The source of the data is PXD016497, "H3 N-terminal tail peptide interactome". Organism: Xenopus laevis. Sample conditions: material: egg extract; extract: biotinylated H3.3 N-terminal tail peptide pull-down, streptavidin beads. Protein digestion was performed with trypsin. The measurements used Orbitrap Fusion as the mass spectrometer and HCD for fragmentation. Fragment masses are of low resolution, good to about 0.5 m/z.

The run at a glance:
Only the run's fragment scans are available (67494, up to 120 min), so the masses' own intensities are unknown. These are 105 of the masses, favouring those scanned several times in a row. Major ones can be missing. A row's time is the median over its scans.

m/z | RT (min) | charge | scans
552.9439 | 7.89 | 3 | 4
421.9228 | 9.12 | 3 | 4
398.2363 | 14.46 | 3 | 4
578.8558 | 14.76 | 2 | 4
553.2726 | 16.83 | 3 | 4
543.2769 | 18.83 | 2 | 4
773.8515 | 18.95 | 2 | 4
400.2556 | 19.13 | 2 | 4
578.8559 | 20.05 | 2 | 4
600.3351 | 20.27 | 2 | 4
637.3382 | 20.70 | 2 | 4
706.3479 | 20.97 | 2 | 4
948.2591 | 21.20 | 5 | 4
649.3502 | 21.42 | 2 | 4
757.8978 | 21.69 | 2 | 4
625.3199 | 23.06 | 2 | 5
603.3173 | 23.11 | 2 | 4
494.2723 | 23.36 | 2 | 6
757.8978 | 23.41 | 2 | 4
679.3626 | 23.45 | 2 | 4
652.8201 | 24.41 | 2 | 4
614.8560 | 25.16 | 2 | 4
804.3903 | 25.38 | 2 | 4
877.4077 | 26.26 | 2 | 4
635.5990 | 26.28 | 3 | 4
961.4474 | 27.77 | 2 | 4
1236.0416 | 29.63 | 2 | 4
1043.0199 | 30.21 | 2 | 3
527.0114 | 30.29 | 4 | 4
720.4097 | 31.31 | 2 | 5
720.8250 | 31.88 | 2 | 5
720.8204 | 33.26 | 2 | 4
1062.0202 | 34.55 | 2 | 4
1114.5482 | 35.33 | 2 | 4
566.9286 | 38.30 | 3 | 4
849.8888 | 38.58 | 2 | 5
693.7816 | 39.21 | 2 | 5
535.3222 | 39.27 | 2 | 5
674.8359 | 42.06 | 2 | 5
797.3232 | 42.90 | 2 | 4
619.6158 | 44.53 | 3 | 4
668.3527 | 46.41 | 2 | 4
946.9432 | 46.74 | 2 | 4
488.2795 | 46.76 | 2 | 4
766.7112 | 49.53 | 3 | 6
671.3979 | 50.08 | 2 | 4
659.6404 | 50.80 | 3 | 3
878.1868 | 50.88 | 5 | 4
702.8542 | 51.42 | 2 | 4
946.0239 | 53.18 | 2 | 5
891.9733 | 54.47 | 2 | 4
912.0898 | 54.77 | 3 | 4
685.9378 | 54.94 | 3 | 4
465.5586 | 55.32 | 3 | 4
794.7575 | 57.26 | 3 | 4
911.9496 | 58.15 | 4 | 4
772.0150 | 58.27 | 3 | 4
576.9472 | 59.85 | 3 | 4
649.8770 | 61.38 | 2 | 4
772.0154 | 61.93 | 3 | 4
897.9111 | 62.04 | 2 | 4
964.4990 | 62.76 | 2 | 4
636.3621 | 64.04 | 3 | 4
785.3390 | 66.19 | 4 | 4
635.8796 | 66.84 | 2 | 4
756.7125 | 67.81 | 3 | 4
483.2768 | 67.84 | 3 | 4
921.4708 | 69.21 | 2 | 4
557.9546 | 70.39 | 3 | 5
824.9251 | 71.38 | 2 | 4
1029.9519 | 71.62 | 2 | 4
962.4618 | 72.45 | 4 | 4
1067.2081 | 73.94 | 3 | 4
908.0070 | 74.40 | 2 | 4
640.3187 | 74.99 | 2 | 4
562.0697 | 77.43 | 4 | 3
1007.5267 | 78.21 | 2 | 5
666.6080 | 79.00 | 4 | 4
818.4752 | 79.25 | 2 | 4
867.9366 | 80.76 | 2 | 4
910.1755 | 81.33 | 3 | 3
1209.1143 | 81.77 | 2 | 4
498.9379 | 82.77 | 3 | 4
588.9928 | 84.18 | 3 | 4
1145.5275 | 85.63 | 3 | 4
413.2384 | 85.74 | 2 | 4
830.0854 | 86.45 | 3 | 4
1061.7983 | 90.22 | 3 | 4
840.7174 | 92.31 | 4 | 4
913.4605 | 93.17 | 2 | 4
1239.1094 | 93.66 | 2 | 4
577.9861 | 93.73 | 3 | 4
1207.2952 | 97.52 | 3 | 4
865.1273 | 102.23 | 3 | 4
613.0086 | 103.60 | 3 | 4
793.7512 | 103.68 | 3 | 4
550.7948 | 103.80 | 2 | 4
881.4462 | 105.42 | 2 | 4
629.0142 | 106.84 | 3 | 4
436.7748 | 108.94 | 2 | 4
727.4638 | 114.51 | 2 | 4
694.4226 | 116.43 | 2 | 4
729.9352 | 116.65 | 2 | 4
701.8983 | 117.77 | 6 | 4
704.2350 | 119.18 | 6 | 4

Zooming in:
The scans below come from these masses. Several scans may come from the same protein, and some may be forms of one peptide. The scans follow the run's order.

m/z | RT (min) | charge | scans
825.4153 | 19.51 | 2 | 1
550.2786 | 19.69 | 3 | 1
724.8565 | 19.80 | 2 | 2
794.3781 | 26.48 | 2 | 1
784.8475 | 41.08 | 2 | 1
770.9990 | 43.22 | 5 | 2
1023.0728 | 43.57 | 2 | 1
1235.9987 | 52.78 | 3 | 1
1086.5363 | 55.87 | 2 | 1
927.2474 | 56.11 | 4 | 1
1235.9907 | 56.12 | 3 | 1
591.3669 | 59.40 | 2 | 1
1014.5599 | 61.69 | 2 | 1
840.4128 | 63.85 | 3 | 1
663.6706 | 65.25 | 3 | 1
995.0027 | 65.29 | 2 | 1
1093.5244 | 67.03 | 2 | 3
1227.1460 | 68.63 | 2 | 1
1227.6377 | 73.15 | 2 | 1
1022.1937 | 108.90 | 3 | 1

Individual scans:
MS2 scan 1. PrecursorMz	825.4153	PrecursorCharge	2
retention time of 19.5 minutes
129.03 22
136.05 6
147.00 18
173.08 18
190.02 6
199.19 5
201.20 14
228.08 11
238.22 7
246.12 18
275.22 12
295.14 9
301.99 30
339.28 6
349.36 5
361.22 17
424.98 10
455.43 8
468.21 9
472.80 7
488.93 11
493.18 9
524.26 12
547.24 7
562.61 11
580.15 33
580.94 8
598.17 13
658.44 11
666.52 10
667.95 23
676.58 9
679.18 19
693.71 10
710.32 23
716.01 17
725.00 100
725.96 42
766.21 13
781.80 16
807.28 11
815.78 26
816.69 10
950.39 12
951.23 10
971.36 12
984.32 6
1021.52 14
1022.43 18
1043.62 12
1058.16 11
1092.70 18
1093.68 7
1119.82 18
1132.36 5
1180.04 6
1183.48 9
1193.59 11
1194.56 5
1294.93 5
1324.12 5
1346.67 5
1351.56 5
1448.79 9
Peak labels: 129.03 [y1-H2O], 147.00 [y1], 173.08 [a2], 201.20 [b2], 275.22 [y2], 547.24 [y10²⁺], 676.58 [y13²⁺], 716.01 [y14-H2O²⁺], 725.00 [y14²⁺], 781.80 [y15²⁺], 815.78 [p-H2O²⁺], 950.39 [y8], 1021.52 [y9], 1092.70 [y10], 1093.68 [y10 iso1], 1193.59 [y11], 1194.56 [y11 iso1], 1346.67 [a14], 1351.56 [y13], 1448.79 [y14]
Candidates, best first:
1. SLPGTTAAECESNLKK via the M+1 peak | 0.99

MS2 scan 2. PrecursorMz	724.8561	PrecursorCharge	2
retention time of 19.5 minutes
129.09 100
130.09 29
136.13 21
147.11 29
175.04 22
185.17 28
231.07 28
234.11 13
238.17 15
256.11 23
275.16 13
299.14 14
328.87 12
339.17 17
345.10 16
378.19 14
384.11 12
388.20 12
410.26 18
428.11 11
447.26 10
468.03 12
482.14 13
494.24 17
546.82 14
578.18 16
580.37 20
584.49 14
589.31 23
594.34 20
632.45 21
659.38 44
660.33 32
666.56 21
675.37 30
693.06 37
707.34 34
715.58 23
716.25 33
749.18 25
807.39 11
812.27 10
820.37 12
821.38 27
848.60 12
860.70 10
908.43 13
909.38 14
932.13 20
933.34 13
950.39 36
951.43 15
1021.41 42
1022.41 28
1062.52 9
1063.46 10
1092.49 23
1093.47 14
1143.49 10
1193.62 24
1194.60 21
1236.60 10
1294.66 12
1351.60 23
Peak labels: 129.09 [y1-H2O], 147.11 [y1], 238.17 [b3-H2O], 256.11 [b3], 275.16 [y2], 339.17 [b4-H2O], 388.20 [y3], 428.11 [b5], 546.82 [y10²⁺], 589.31 [y5], 716.25 [p-H2O²⁺], 821.38 [y7], 950.39 [y8], 951.43 [y8 iso1], 1021.41 [y9], 1022.41 [y9 iso1], 1092.49 [y10], 1093.47 [y10 iso1], 1193.62 [y11], 1194.60 [y11 iso1], 1294.66 [y12], 1351.60 [y13]
Candidates, best first:
1. PGTTAAECESNLKK | 0.99

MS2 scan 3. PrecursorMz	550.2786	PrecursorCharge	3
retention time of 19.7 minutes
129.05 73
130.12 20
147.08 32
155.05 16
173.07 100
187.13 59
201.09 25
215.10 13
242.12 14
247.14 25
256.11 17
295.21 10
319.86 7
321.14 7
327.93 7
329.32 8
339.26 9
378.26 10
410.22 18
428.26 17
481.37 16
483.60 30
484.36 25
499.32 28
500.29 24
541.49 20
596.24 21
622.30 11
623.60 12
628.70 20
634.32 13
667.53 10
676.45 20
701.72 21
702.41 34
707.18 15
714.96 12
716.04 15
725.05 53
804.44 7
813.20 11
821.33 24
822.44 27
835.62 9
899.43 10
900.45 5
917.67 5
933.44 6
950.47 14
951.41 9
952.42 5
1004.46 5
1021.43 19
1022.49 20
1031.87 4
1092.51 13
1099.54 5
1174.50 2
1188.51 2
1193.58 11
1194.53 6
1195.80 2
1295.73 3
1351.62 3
Compared with scan 2, this peptide measures about 200.12 Da heavier. Recurring here: scan 2's y1, y7, y8, y9, y10, y11 and y13.
Peak labels: 129.05 [y1-H2O], 147.08 [y1], 173.07 [a2], 201.09 [b2], 295.21 [y5²⁺], 428.26 [a5], 483.60 [y14³⁺], 622.30 [b13-H2O²⁺], 667.53 [y13-H2O²⁺], 676.45 [y13²⁺], 716.04 [y14-H2O²⁺], 725.05 [y14²⁺], 804.44 [y7-NH3], 821.33 [y7], 933.44 [y8-NH3], 950.47 [y8], 951.41 [y8 iso1], 1004.46 [y9-NH3], 1021.43 [y9], 1092.51 [y10], 1193.58 [y11], 1194.53 [y11 iso1], 1351.62 [y13]
Candidates, best first:
1. SLPGTTAAECESNLKK | 0.99

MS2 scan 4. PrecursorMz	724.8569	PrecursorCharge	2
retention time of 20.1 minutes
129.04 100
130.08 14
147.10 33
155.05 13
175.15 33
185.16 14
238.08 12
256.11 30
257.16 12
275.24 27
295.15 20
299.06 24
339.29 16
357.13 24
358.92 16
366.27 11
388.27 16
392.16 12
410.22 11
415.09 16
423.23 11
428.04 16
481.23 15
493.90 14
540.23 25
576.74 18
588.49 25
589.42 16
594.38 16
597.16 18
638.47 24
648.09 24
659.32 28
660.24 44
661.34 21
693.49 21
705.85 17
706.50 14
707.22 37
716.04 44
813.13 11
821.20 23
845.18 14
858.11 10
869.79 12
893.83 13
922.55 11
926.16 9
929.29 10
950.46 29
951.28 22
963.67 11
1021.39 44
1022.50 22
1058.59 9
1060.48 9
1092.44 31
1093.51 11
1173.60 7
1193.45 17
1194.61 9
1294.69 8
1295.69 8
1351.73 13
Same precursor as scan 2. Recurring here: scan 2's y2, y3, y8, y9, y10, y11, y12 and y13.
Peak labels: 129.04 [y1-H2O], 147.10 [y1], 155.05 [b2], 238.08 [b3-H2O], 256.11 [b3], 275.24 [y2], 357.13 [b4], 388.27 [y3], 410.22 [b5-H2O], 428.04 [b5], 481.23 [b6-H2O], 597.16 [y11²⁺], 648.09 [y12²⁺], 716.04 [p-H2O²⁺], 929.29 [b10-H2O], 950.46 [y8], 1021.39 [y9], 1022.50 [y9 iso1], 1092.44 [y10], 1093.51 [y10 iso1], 1193.45 [y11], 1194.61 [y11 iso1], 1294.69 [y12], 1295.69 [y12 iso1], 1351.73 [y13]
Candidates, best first:
1. PGTTAAECESNLKK | 0.99

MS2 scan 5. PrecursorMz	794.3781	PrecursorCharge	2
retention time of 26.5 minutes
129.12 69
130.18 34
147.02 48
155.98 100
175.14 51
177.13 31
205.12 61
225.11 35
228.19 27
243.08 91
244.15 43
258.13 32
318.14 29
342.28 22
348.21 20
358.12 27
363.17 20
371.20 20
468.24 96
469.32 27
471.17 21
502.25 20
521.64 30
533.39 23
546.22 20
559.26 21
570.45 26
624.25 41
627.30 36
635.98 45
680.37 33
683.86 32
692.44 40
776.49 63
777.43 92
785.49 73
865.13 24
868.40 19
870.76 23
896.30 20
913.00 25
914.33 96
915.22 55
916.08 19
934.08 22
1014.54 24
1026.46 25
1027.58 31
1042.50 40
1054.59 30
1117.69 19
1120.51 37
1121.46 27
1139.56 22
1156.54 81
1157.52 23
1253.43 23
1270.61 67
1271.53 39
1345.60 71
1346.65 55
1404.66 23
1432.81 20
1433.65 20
Peak labels: 155.98 [y1], 177.13 [a2], 205.12 [b2], 243.08 [y2], 318.14 [b3], 358.12 [y3], 471.17 [y4], 521.64 [y9²⁺], 546.22 [b5], 559.26 [b10²⁺], 627.30 [y5], 635.98 [y11²⁺], 692.44 [y12²⁺], 785.49 [p-H2O²⁺], 914.33 [y8], 915.22 [y8 iso1], 1042.50 [y9], 1139.56 [y10-NH3], 1156.54 [y10], 1157.52 [y10 iso1], 1270.61 [y11], 1271.53 [y11 iso1], 1345.60 [b12], 1346.65 [b12 iso1], 1404.66 [a13], 1432.81 [b13], 1433.65 [b13 iso1]
Candidates, best first:
1. GFLNNQGETRLDSH | 0.99

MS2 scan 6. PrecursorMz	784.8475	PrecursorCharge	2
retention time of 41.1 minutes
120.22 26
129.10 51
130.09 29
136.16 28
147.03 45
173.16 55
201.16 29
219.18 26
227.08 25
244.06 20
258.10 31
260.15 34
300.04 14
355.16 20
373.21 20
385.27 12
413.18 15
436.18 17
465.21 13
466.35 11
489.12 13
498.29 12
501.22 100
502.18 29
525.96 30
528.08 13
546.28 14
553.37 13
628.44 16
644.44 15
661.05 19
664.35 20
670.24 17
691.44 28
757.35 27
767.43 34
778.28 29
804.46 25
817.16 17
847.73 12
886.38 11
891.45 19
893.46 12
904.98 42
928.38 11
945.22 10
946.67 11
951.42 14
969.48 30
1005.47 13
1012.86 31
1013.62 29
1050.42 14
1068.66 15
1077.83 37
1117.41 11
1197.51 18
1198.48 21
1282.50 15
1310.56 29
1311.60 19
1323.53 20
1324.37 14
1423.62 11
Peak labels: 129.10 [y1-H2O], 147.03 [y1], 173.16 [b2], 258.10 [y2-NH3], 501.22 [y4], 502.18 [y4 iso1], 661.05 [b6-NH3], 664.35 [y5], 778.28 [y6], 891.45 [y7], 1005.47 [y8], 1050.42 [b9-H2O], 1117.41 [y9-NH3]
Candidates, best first:
1. GDFDENLNYPEQK | 0.98

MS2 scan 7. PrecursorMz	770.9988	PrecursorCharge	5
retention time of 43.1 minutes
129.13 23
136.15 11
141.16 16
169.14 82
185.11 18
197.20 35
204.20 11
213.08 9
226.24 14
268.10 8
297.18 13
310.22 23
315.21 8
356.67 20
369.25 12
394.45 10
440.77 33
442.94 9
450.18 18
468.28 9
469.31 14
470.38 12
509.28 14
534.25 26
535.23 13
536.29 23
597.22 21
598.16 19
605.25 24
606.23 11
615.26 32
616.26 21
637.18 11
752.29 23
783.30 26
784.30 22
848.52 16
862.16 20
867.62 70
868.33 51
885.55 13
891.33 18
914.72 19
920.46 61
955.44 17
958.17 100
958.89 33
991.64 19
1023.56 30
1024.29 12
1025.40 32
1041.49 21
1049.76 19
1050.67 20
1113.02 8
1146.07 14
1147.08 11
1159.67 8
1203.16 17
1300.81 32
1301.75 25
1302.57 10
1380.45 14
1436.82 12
Peak labels: 129.13 [y1-H2O], 204.20 [y2], 315.21 [y3-H2O], 440.77 [b9²⁺], 534.25 [y6], 597.22 [b6-H2O], 605.25 [y7], 606.23 [y7 iso1], 615.26 [b6], 752.29 [y8], 783.30 [b8], 848.52 [y18²⁺], 867.62 [y26³⁺], 891.33 [y27³⁺], 920.46 [y28³⁺], 958.17 [y29³⁺], 1025.40 [y21²⁺], 1146.07 [y23²⁺], 1300.81 [y26²⁺]
Candidates, best first:
1. QGQETAPAPVLSAPVLNKPKKPLGSGNTDDSFAGGSEGK via the M+1 peak | 0.75
2. QGQETAPAPVLSAPVLNKPKKPLGSGN(deam)TDDSFAGGSEGK | 0.05
3. anything else | 0.20

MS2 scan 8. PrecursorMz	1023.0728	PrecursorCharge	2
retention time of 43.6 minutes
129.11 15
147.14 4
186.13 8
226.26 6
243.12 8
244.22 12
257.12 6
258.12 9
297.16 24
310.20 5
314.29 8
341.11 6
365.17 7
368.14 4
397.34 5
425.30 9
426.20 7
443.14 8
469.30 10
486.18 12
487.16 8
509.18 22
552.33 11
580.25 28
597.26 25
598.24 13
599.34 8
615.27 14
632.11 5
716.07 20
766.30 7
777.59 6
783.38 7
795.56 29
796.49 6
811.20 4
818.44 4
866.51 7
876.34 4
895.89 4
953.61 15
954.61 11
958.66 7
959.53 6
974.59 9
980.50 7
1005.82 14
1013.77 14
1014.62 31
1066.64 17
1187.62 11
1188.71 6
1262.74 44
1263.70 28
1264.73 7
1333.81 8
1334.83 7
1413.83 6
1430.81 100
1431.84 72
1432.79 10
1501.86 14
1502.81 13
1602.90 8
Peak labels: 129.11 [y1-H2O], 147.14 [y1], 186.13 [b2], 226.26 [y2-H2O], 244.22 [y2], 297.16 [b3-NH3], 314.29 [b3], 443.14 [b4], 469.30 [y4-NH3], 486.18 [y4], 597.26 [b6-H2O], 599.34 [y5], 615.27 [b6], 632.11 [y12²⁺], 716.07 [y14²⁺], 766.30 [b8-NH3], 777.59 [y7-H2O], 783.38 [b8], 795.56 [y7], 796.49 [y7 iso1], 866.51 [y8], 953.61 [y9], 954.61 [y9 iso1], 1066.64 [y10], 1262.74 [y12], 1263.70 [y12 iso1], 1333.81 [y13], 1334.83 [y13 iso1], 1413.83 [y14-NH3], 1430.81 [y14], 1431.84 [y14 iso1], 1501.86 [y15], 1502.81 [y15 iso1], 1602.90 [y16]
Candidates, best first:
1. QGQETAPAPVLSAPVLNKPK | 0.99

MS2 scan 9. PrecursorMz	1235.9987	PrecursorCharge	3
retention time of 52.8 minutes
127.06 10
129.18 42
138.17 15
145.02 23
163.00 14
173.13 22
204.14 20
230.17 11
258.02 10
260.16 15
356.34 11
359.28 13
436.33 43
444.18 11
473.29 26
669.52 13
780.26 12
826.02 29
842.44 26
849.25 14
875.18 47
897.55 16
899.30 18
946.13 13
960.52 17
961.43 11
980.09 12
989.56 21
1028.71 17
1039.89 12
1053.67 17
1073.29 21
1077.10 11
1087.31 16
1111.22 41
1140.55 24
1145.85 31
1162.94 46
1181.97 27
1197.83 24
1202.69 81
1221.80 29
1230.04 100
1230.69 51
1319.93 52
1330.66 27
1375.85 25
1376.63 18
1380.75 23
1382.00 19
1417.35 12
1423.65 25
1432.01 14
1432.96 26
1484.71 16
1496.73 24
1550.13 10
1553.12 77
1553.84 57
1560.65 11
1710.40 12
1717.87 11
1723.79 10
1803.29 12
Peak labels: 129.18 [y1-H2O], 145.02 [a2], 173.13 [b2], 260.16 [y2], 359.28 [y3 or b4], 473.29 [y4 or b5], 842.44 [y7], 875.18 [b18²⁺], 897.55 [b9], 960.52 [b20²⁺], 1028.71 [y19²⁺], 1053.67 [b22²⁺], 1111.22 [b23²⁺], 1162.94 [y22²⁺], 1197.83 [y10], 1230.04 [p-H2O³⁺], 1319.93 [y25²⁺], 1375.85 [b28²⁺], 1380.75 [b14], 1484.71 [y13], 1496.73 [b30²⁺], 1553.12 [y30²⁺], 1560.65 [b31²⁺], 1717.87 [y33²⁺], 1723.79 [b34²⁺]
Candidates, best first:
1. TAVSNKPAQGIGKKPATVGNGEDESAELIQQINVLK via the M+1 peak | 0.85
2. anything else | 0.15

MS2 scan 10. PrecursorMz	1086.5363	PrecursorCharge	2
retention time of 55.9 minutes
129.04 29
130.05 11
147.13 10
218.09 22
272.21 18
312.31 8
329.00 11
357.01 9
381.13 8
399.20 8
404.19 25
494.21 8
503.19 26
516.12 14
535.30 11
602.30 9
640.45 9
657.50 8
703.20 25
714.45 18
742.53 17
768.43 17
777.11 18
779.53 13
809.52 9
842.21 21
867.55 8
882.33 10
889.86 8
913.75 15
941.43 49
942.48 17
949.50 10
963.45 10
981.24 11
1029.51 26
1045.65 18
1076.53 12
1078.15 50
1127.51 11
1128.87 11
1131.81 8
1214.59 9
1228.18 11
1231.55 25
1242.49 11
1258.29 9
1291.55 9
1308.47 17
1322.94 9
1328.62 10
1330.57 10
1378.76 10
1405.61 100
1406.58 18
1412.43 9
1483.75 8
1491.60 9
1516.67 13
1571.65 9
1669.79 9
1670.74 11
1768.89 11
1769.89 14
Peak labels: 129.04 [y1-H2O], 147.13 [y1], 218.09 [y2], 272.21 [b2], 404.19 [y4], 503.19 [y5], 516.12 [b4], 602.30 [y6], 779.53 [y15²⁺], 842.21 [b7], 941.43 [b8], 942.48 [b8 iso1], 1029.51 [y19²⁺], 1127.51 [b9], 1214.59 [y12-NH3], 1231.55 [y12], 1330.57 [y13], 1483.75 [b13], 1669.79 [b15], 1670.74 [b15 iso1], 1768.89 [b16], 1769.89 [b16 iso1]
Candidates, best first:
1. DREDVVQVWNGNASVVGEAK | 0.99

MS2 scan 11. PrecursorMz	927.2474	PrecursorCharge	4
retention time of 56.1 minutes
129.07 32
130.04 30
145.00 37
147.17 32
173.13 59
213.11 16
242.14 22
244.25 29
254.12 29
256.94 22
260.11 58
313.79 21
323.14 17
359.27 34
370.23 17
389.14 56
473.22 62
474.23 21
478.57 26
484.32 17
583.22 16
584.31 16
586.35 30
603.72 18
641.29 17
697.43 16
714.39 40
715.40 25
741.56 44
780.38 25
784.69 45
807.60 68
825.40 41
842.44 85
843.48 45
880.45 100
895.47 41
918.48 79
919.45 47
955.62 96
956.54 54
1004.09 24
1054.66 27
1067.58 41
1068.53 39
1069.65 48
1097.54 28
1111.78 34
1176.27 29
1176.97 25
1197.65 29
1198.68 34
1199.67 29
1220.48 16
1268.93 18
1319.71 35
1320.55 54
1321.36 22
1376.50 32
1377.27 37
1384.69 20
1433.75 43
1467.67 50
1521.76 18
Peak labels: 129.07 [y1-H2O], 145.00 [a2], 147.17 [y1], 173.13 [b2], 242.14 [y2-H2O], 254.12 [b3-H2O], 260.11 [y2], 359.27 [y3], 473.22 [y4 or b5], 478.57 [y8²⁺], 583.22 [b6-H2O], 586.35 [y5], 641.29 [b20³⁺], 714.39 [y6], 741.56 [b23³⁺], 784.69 [b24³⁺], 825.40 [b17²⁺ or y7-NH3], 842.44 [y7], 843.48 [y7 iso1], 955.62 [y8], 956.54 [y8 iso1], 1067.58 [b11], 1111.78 [b23²⁺], 1176.27 [b24²⁺], 1197.65 [y10], 1319.71 [b27²⁺], 1320.55 [y25²⁺], 1376.50 [b28²⁺ or y26²⁺]
Candidates, best first:
1. TAVSNKPAQGIGKKPATVGN(deam)GEDESAELIQQINVLK | 0.85
2. TAVSN(deam)KPAQGIGKKPATVGNGEDESAELIQQINVLK | 0.05

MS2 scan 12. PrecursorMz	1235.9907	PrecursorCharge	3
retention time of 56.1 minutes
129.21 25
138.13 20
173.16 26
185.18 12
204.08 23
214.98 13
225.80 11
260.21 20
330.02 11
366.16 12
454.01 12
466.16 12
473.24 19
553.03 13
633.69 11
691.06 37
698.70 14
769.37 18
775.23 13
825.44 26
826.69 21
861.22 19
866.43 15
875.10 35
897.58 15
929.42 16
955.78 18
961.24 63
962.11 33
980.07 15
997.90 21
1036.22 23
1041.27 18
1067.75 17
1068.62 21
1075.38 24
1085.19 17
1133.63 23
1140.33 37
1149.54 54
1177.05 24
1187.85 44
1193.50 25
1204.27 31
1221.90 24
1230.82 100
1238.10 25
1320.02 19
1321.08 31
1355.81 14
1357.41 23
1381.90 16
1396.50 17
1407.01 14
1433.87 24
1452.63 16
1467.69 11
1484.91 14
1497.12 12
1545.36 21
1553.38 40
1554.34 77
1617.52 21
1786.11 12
Same neutral mass as scan 11, in a different charge state and at about the same time. The peaks in common include scan 11's b2, b11 and y2.
Peak labels: 129.21 [y1-H2O], 173.16 [b2], 260.21 [y2], 473.24 [y4 or b5], 691.06 [b14²⁺], 769.37 [b8], 775.23 [b16²⁺], 825.44 [b17²⁺ or y7-NH3], 875.10 [b18²⁺], 897.58 [b9], 955.78 [y8 or b29³⁺], 961.24 [b20²⁺], 1036.22 [y30³⁺], 1067.75 [b11], 1068.62 [y9], 1149.54 [b34³⁺], 1320.02 [b27²⁺ or y25²⁺], 1355.81 [y12], 1484.91 [y13], 1497.12 [b30²⁺], 1553.38 [y30²⁺], 1617.52 [b32²⁺ or y31²⁺], 1786.11 [y16]
Candidates, best first:
1. TAVSNKPAQGIGKKPATVGN(deam)GEDESAELIQQINVLK | 0.90

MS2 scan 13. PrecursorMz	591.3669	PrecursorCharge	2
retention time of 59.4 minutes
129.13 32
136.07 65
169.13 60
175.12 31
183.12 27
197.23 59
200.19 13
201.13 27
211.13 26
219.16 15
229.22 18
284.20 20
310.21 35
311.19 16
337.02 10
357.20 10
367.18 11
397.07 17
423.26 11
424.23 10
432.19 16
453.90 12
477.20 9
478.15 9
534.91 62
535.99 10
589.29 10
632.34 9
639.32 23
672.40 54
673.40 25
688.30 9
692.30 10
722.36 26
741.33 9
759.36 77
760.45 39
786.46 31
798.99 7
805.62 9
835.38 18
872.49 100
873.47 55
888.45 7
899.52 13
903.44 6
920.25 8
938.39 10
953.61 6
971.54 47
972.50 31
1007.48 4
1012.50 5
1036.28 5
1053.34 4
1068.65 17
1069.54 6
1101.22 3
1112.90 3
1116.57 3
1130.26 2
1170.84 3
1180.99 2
Peak labels: 175.12 [y1], 183.12 [a2], 211.13 [b2], 310.21 [b3], 337.02 [y6²⁺], 423.26 [b4], 534.91 [y10²⁺], 589.29 [b6-H2O], 672.40 [y6], 673.40 [y6 iso1], 741.33 [y7-H2O], 759.36 [y7], 760.45 [y7 iso1], 872.49 [y8], 873.47 [y8 iso1], 953.61 [y9-H2O], 971.54 [y9], 972.50 [y9 iso1], 1007.48 [b10], 1068.65 [y10], 1069.54 [y10 iso1]
Candidates, best first:
1. IPVLSPSTIVR | 0.99

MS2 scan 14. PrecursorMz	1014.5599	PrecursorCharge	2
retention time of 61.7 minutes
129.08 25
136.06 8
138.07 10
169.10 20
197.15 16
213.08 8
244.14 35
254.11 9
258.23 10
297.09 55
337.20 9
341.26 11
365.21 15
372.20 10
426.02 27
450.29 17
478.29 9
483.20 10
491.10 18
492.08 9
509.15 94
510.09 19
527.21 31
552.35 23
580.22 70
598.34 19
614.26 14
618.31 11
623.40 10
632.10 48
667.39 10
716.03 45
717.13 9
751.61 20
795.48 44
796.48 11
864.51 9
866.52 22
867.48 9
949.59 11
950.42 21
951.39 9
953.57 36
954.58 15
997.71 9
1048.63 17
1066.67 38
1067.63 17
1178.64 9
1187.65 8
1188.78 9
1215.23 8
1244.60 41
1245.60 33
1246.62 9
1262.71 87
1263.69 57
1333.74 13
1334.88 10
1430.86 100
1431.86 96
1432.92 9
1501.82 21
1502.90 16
Compared with scan 8, the neutral mass is about 17.03 Da lighter. The peaks in common include that scan's y9, y10, y12, y12²⁺, y13, y14, y14²⁺ and y15. Moved by the same mass: scan 8's b2 to 169.10, b3 to 297.09, b4 to 426.02, b6 to 598.34.
Peak labels: 129.08 [y1-H2O], 169.10 [b2], 244.14 [y2], 297.09 [b3], 372.20 [y3], 426.02 [b4], 509.15 [b5-H2O], 527.21 [b5], 580.22 [b6-H2O], 598.34 [b6], 632.10 [y12²⁺], 667.39 [y13²⁺ or a7], 716.03 [y14²⁺], 751.61 [y15²⁺], 795.48 [y7], 796.48 [y7 iso1], 866.52 [y8], 867.48 [y8 iso1], 953.57 [y9], 954.58 [y9 iso1], 1048.63 [y10-H2O], 1066.67 [y10], 1067.63 [y10 iso1], 1262.71 [y12], 1263.69 [y12 iso1], 1333.74 [y13], 1334.88 [y13 iso1], 1430.86 [y14], 1431.86 [y14 iso1], 1501.82 [y15], 1502.90 [y15 iso1]
Candidates, best first:
1. (pyro)-QGQETAPAPVLSAPVLNKPK | 0.99

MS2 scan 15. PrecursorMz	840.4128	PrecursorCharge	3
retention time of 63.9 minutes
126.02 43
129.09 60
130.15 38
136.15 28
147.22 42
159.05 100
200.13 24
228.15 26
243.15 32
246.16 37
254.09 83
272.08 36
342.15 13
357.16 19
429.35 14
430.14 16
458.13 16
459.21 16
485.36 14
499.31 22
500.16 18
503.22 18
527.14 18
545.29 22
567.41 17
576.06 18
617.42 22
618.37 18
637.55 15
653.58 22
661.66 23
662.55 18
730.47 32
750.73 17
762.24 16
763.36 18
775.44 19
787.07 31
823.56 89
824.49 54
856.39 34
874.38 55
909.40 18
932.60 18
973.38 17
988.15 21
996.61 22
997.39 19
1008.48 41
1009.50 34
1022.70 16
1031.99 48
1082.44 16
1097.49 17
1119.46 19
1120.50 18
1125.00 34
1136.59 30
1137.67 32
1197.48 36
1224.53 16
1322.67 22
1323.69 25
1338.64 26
Peak labels: 129.09 [y1-H2O], 136.15 [immonium Y], 147.22 [y1], 159.05 [immonium W], 228.15 [y2-H2O], 246.16 [y2], 254.09 [b2-H2O], 272.08 [b2], 357.16 [y3-H2O], 430.14 [a3], 458.13 [b3], 485.36 [y4-H2O], 503.22 [y4], 527.14 [b4-H2O], 545.29 [b4], 617.42 [y5], 661.66 [y10²⁺], 730.47 [y6], 823.56 [y13²⁺], 856.39 [b7-H2O], 874.38 [b7], 988.15 [y16²⁺], 1008.48 [y8], 1009.50 [y8 iso1], 1022.70 [y17-H2O²⁺], 1031.99 [y17²⁺], 1119.46 [y9-NH3], 1125.00 [y18²⁺], 1136.59 [y9], 1137.67 [b18²⁺], 1197.48 [b10], 1322.67 [y10]
Candidates, best first:
1. (ac)-TQWSNKSPPEWQDYINKEVK | 0.99

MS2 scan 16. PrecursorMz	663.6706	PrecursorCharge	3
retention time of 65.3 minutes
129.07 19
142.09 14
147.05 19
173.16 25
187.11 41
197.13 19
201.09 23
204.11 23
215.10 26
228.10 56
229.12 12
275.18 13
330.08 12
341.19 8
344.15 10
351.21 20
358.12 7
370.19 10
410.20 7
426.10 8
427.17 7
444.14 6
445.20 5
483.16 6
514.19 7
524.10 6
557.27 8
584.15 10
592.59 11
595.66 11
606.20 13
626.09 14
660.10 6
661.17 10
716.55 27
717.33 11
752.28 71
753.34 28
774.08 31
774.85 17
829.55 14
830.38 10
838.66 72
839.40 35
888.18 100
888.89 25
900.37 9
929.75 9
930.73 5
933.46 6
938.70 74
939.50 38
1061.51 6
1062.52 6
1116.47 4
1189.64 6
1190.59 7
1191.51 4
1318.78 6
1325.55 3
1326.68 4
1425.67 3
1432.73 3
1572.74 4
Peak labels: 129.07 [y1-H2O], 147.05 [y1], 187.11 [a2], 197.13 [b2-H2O], 204.11 [y2], 215.10 [b2], 351.21 [y3], 514.19 [y4], 592.59 [y14³⁺], 595.66 [y9²⁺], 626.09 [y15³⁺], 660.10 [y10²⁺], 661.17 [y5], 716.55 [y11²⁺], 774.08 [y12²⁺], 829.55 [y13-H2O²⁺], 838.66 [y13²⁺], 888.18 [y14²⁺], 938.70 [y15²⁺], 1061.51 [y8], 1189.64 [y9], 1318.78 [y10]
Candidates, best first:
1. ITVEDLEKERDFYFGK | 0.99

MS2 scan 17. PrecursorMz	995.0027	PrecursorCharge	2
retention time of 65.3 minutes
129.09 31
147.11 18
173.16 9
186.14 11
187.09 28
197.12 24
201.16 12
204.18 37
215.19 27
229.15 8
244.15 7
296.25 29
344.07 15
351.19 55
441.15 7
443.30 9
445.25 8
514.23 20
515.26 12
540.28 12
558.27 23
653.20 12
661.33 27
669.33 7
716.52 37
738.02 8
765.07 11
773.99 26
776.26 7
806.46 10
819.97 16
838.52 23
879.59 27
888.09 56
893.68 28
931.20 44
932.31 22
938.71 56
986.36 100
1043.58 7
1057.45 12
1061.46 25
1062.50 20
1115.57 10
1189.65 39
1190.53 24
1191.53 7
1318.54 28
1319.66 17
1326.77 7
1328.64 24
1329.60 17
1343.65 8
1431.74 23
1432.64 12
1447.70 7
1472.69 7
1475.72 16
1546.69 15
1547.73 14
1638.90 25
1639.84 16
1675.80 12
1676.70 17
The same neutral mass as scan 16, in a different charge state and at about the same time. Shared peaks include scan 16's y8, y9, y10, y11²⁺, y12²⁺, y13²⁺, y14²⁺ and y15²⁺.
Peak labels: 129.09 [y1-H2O], 147.11 [y1], 186.14 [y2-H2O], 187.09 [a2 or y2-NH3], 197.12 [b2-H2O], 204.18 [y2], 215.19 [b2], 296.25 [b3-H2O], 351.19 [y3], 443.30 [b4], 514.23 [y4], 540.28 [b5-H2O], 558.27 [b5], 661.33 [y5], 716.52 [y11²⁺], 765.07 [y12-H2O²⁺], 773.99 [y12²⁺], 776.26 [y6], 819.97 [b13²⁺], 838.52 [y13²⁺], 888.09 [y14²⁺], 893.68 [b14²⁺], 938.71 [y15²⁺], 986.36 [p-H2O²⁺], 1043.58 [y8-H2O], 1057.45 [b9], 1061.46 [y8], 1062.50 [y8 iso1], 1189.65 [y9], 1190.53 [y9 iso1], 1318.54 [y10], 1319.66 [y10 iso1], 1328.64 [b11], 1329.60 [b11 iso1], 1431.74 [y11], 1432.64 [y11 iso1], 1447.70 [a12], 1475.72 [b12], 1546.69 [y12], 1547.73 [y12 iso1], 1638.90 [b13], 1639.84 [b13 iso1], 1675.80 [y13]
Candidates, best first:
1. ITVEDLEKERDFYFGK | 0.99

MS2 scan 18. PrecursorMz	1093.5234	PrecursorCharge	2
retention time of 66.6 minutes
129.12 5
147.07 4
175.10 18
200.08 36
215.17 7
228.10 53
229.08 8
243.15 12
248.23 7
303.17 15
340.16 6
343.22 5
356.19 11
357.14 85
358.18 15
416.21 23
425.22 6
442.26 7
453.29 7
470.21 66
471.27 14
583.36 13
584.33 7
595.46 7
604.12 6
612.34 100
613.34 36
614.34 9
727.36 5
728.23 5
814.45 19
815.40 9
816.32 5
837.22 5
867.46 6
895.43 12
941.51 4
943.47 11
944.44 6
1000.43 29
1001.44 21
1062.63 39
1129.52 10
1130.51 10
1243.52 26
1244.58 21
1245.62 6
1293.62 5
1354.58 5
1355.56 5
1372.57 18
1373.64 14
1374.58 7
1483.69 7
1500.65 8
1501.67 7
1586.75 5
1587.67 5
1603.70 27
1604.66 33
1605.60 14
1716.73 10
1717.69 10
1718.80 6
Peak labels: 175.10 [y1], 200.08 [a2], 228.10 [b2], 303.17 [y2], 340.16 [b3-NH3], 357.14 [b3], 358.18 [b3 iso1], 416.21 [y3], 442.26 [a4], 453.29 [b4-NH3], 470.21 [b4], 471.27 [b4 iso1], 583.36 [b5], 595.46 [y5-NH3], 612.34 [y5], 613.34 [y5 iso1], 727.36 [y6], 814.45 [y7 or b7], 943.47 [y8 or b8], 1000.43 [y9], 1001.44 [y9 iso1], 1129.52 [y10], 1243.52 [y11 or b11], 1372.57 [y12 or b12], 1483.69 [y13-NH3], 1500.65 [y13], 1501.67 [y13 iso1], 1586.75 [y14-NH3], 1587.67 [y14-NH3 iso1], 1603.70 [y14], 1716.73 [y15], 1717.69 [y15 iso1]
Candidates, best first:
1. NIELICQENEGESDPVLQR | 0.99

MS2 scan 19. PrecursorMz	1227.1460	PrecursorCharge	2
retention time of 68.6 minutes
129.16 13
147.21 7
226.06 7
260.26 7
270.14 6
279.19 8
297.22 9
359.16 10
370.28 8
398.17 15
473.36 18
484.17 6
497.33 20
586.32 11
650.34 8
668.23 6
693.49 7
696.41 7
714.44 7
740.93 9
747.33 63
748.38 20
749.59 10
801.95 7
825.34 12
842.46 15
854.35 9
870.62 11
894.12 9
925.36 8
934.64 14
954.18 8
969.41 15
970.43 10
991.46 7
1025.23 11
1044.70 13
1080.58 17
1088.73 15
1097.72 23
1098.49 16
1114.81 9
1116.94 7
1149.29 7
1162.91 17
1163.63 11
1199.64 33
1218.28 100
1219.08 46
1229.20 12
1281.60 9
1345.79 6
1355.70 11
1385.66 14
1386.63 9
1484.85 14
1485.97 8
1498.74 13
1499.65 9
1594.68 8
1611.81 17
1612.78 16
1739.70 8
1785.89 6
Relative to scan 12, this peptide measures about 1252.67 Da lighter. Shared peaks include that scan's y2, y12, y13 and y16. Moved by the same mass, divided by the ion's charge: that scan's b30²⁺ to 870.62 (b17²⁺ here).
Peak labels: 129.16 [y1-H2O], 147.21 [y1], 226.06 [b2], 260.26 [y2], 279.19 [b3-H2O], 297.22 [b3], 359.16 [y3], 370.28 [a4], 398.17 [b4], 473.36 [y4], 497.33 [b5], 586.32 [y5], 650.34 [b7-H2O], 693.49 [b14²⁺], 696.41 [y6-H2O], 714.44 [y6], 842.46 [y7], 854.35 [b9], 870.62 [b17²⁺], 934.64 [b18²⁺], 969.41 [b10], 970.43 [b10 iso1], 1080.58 [b11-H2O], 1097.72 [b21²⁺], 1114.81 [y21²⁺], 1218.28 [p-H2O²⁺], 1355.70 [y12], 1385.66 [b14], 1386.63 [b14 iso1], 1484.85 [y13], 1485.97 [y13 iso1], 1498.74 [b15], 1499.65 [b15 iso1], 1594.68 [b16-NH3], 1611.81 [b16], 1612.78 [b16 iso1], 1785.89 [y16]
Candidates, best first:
1. KPATVGNGEDESAELIQQINVLK | 0.99

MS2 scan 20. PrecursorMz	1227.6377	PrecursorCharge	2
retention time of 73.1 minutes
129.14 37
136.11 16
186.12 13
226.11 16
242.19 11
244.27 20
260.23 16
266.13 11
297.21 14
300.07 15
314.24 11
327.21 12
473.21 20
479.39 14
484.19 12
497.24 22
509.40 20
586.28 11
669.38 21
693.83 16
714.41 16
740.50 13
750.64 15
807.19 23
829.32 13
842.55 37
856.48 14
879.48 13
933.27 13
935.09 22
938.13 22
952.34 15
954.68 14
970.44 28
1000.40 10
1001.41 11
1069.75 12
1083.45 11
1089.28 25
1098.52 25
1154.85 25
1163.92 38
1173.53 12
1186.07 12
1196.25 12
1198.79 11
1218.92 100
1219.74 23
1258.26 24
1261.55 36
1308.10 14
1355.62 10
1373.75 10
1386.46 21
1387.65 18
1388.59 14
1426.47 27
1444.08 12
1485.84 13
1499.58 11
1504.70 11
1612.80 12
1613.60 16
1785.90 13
Against scan 19, this peptide measures about 0.98 Da heavier. Shared peaks include scan 19's b18²⁺, y2, y4, y5, y6, y7, y12 and y16.
Peak labels: 129.14 [y1-H2O], 226.11 [b2], 242.19 [y2-H2O], 260.23 [y2], 297.21 [b3], 473.21 [y4], 479.39 [b5-H2O], 497.24 [b5], 586.28 [y5], 669.38 [b7], 693.83 [b14²⁺], 714.41 [y6], 842.55 [y7], 935.09 [b18²⁺], 952.34 [b10-H2O], 970.44 [b10], 1163.92 [y22²⁺], 1218.92 [p-H2O²⁺], 1355.62 [y12], 1386.46 [b14], 1387.65 [b14 iso1], 1499.58 [b15], 1612.80 [b16], 1785.90 [y16]
Candidates, best first:
1. KPATVGN(deam)GEDESAELIQQINVLK | 0.98

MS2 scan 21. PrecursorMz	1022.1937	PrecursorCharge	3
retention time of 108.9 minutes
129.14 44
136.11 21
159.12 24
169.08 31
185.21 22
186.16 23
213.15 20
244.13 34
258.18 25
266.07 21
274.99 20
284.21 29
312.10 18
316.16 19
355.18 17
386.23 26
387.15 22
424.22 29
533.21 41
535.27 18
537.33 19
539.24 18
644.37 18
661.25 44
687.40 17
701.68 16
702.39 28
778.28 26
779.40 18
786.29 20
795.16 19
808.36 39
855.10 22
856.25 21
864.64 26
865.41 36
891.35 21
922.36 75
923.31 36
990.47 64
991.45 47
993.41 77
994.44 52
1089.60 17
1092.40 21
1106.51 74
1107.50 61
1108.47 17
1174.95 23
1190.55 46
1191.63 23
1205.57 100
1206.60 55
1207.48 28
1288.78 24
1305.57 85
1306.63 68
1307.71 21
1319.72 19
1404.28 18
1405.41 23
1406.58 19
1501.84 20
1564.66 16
Peak labels: 129.14 [y1-H2O], 136.11 [immonium Y], 159.12 [immonium W], 244.13 [b2], 258.18 [y2-NH3 or y4-H2O²⁺], 274.99 [y2], 386.23 [y3-H2O], 533.21 [y4], 535.27 [b4], 661.25 [y5], 778.28 [b6], 795.16 [b14²⁺], 808.36 [y6], 865.41 [b16-H2O²⁺ or b16-NH3²⁺], 891.35 [b7], 922.36 [y7], 923.31 [y7 iso1], 990.47 [b8], 991.45 [b8 iso1], 993.41 [y8], 994.44 [y8 iso1], 1106.51 [y9], 1107.50 [y9 iso1], 1190.55 [b10], 1191.63 [b10 iso1], 1205.57 [y10], 1206.60 [y10 iso1], 1305.57 [b11], 1306.63 [b11 iso1], 1501.84 [b13]
Candidates, best first:
1. KDYQGWLVTVDPVSASIVLANFQEEQK | 0.99

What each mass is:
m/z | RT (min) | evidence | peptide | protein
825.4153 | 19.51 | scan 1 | SLPGTTAAECESNLKK via the M+1 peak | eif4e3-b (or a close relative)
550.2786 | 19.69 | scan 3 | SLPGTTAAECESNLKK | eif4e3-b (or a close relative)
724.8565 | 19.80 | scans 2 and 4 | PGTTAAECESNLKK | eif4e3-b (or a close relative)
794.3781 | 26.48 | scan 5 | GFLNNQGETRLDSH | Gem-associated protein 6 (A0A974CU46)
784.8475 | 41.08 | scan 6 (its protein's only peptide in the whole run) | GDFDENLNYPEQK | vps29 (rests on one peptide)
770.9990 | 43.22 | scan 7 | QGQETAPAPVLSAPVLNKPKKPLGSGNTDDSFAGGSEGK via the M+1 peak (uncertain) | mapre1.S
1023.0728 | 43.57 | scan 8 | QGQETAPAPVLSAPVLNKPK | mapre1.S
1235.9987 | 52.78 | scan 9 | TAVSNKPAQGIGKKPATVGNGEDESAELIQQINVLK via the M+1 peak | mapre1.S
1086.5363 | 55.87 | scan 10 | DREDVVQVWNGNASVVGEAK | eif4e3-b
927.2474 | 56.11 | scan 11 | TAVSNKPAQGIGKKPATVGN(deam)GEDESAELIQQINVLK (site uncertain) | mapre1.S
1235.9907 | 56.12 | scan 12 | TAVSNKPAQGIGKKPATVGN(deam)GEDESAELIQQINVLK | mapre1.S
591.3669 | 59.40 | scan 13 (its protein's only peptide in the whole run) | IPVLSPSTIVR | sec24b.L (rests on one peptide)
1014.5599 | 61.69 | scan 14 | (pyro)-QGQETAPAPVLSAPVLNKPK | mapre1.S
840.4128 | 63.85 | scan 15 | (ac)-TQWSNKSPPEWQDYINKEVK | Gem-associated protein 6 (A0A974CU46)
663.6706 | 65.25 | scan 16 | ITVEDLEKERDFYFGK | mapre1.S
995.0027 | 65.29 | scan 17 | ITVEDLEKERDFYFGK | mapre1.S
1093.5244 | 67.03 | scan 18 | NIELICQENEGESDPVLQR | mapre1.S
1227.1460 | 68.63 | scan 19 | KPATVGNGEDESAELIQQINVLK | mapre1.S
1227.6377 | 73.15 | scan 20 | KPATVGN(deam)GEDESAELIQQINVLK | mapre1.S
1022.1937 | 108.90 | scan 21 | KDYQGWLVTVDPVSASIVLANFQEEQK | Gem-associated protein 6 (A0A974CU46)

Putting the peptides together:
- Scans 1, 2, 3, 4 and 10: 3 peptides of Eukaryotic translation initiation factor 4E type 3-B (eif4e3-b, Q6NU27). These scans cover residues 54-69 and 164-183 of its 218 residues. 2 of the peptides could also come from a close relative.
- Scans 5, 15 and 21: 3 peptides of Gem-associated protein 6 (XELAEV_18026650mg, A0A974CU46). These scans cover residues 76-95, 102-128 and 236-249 of its 249 residues.
- Scans 7, 8, 9, 11, 12, 14, 16, 17, 18, 19 and 20: 6 peptides of Microtubule-associated protein RP/EB family member 1 (mapre1.S, Q8UW77). These scans cover residues 131-169, 196-247 and 250-268 of its 295 residues.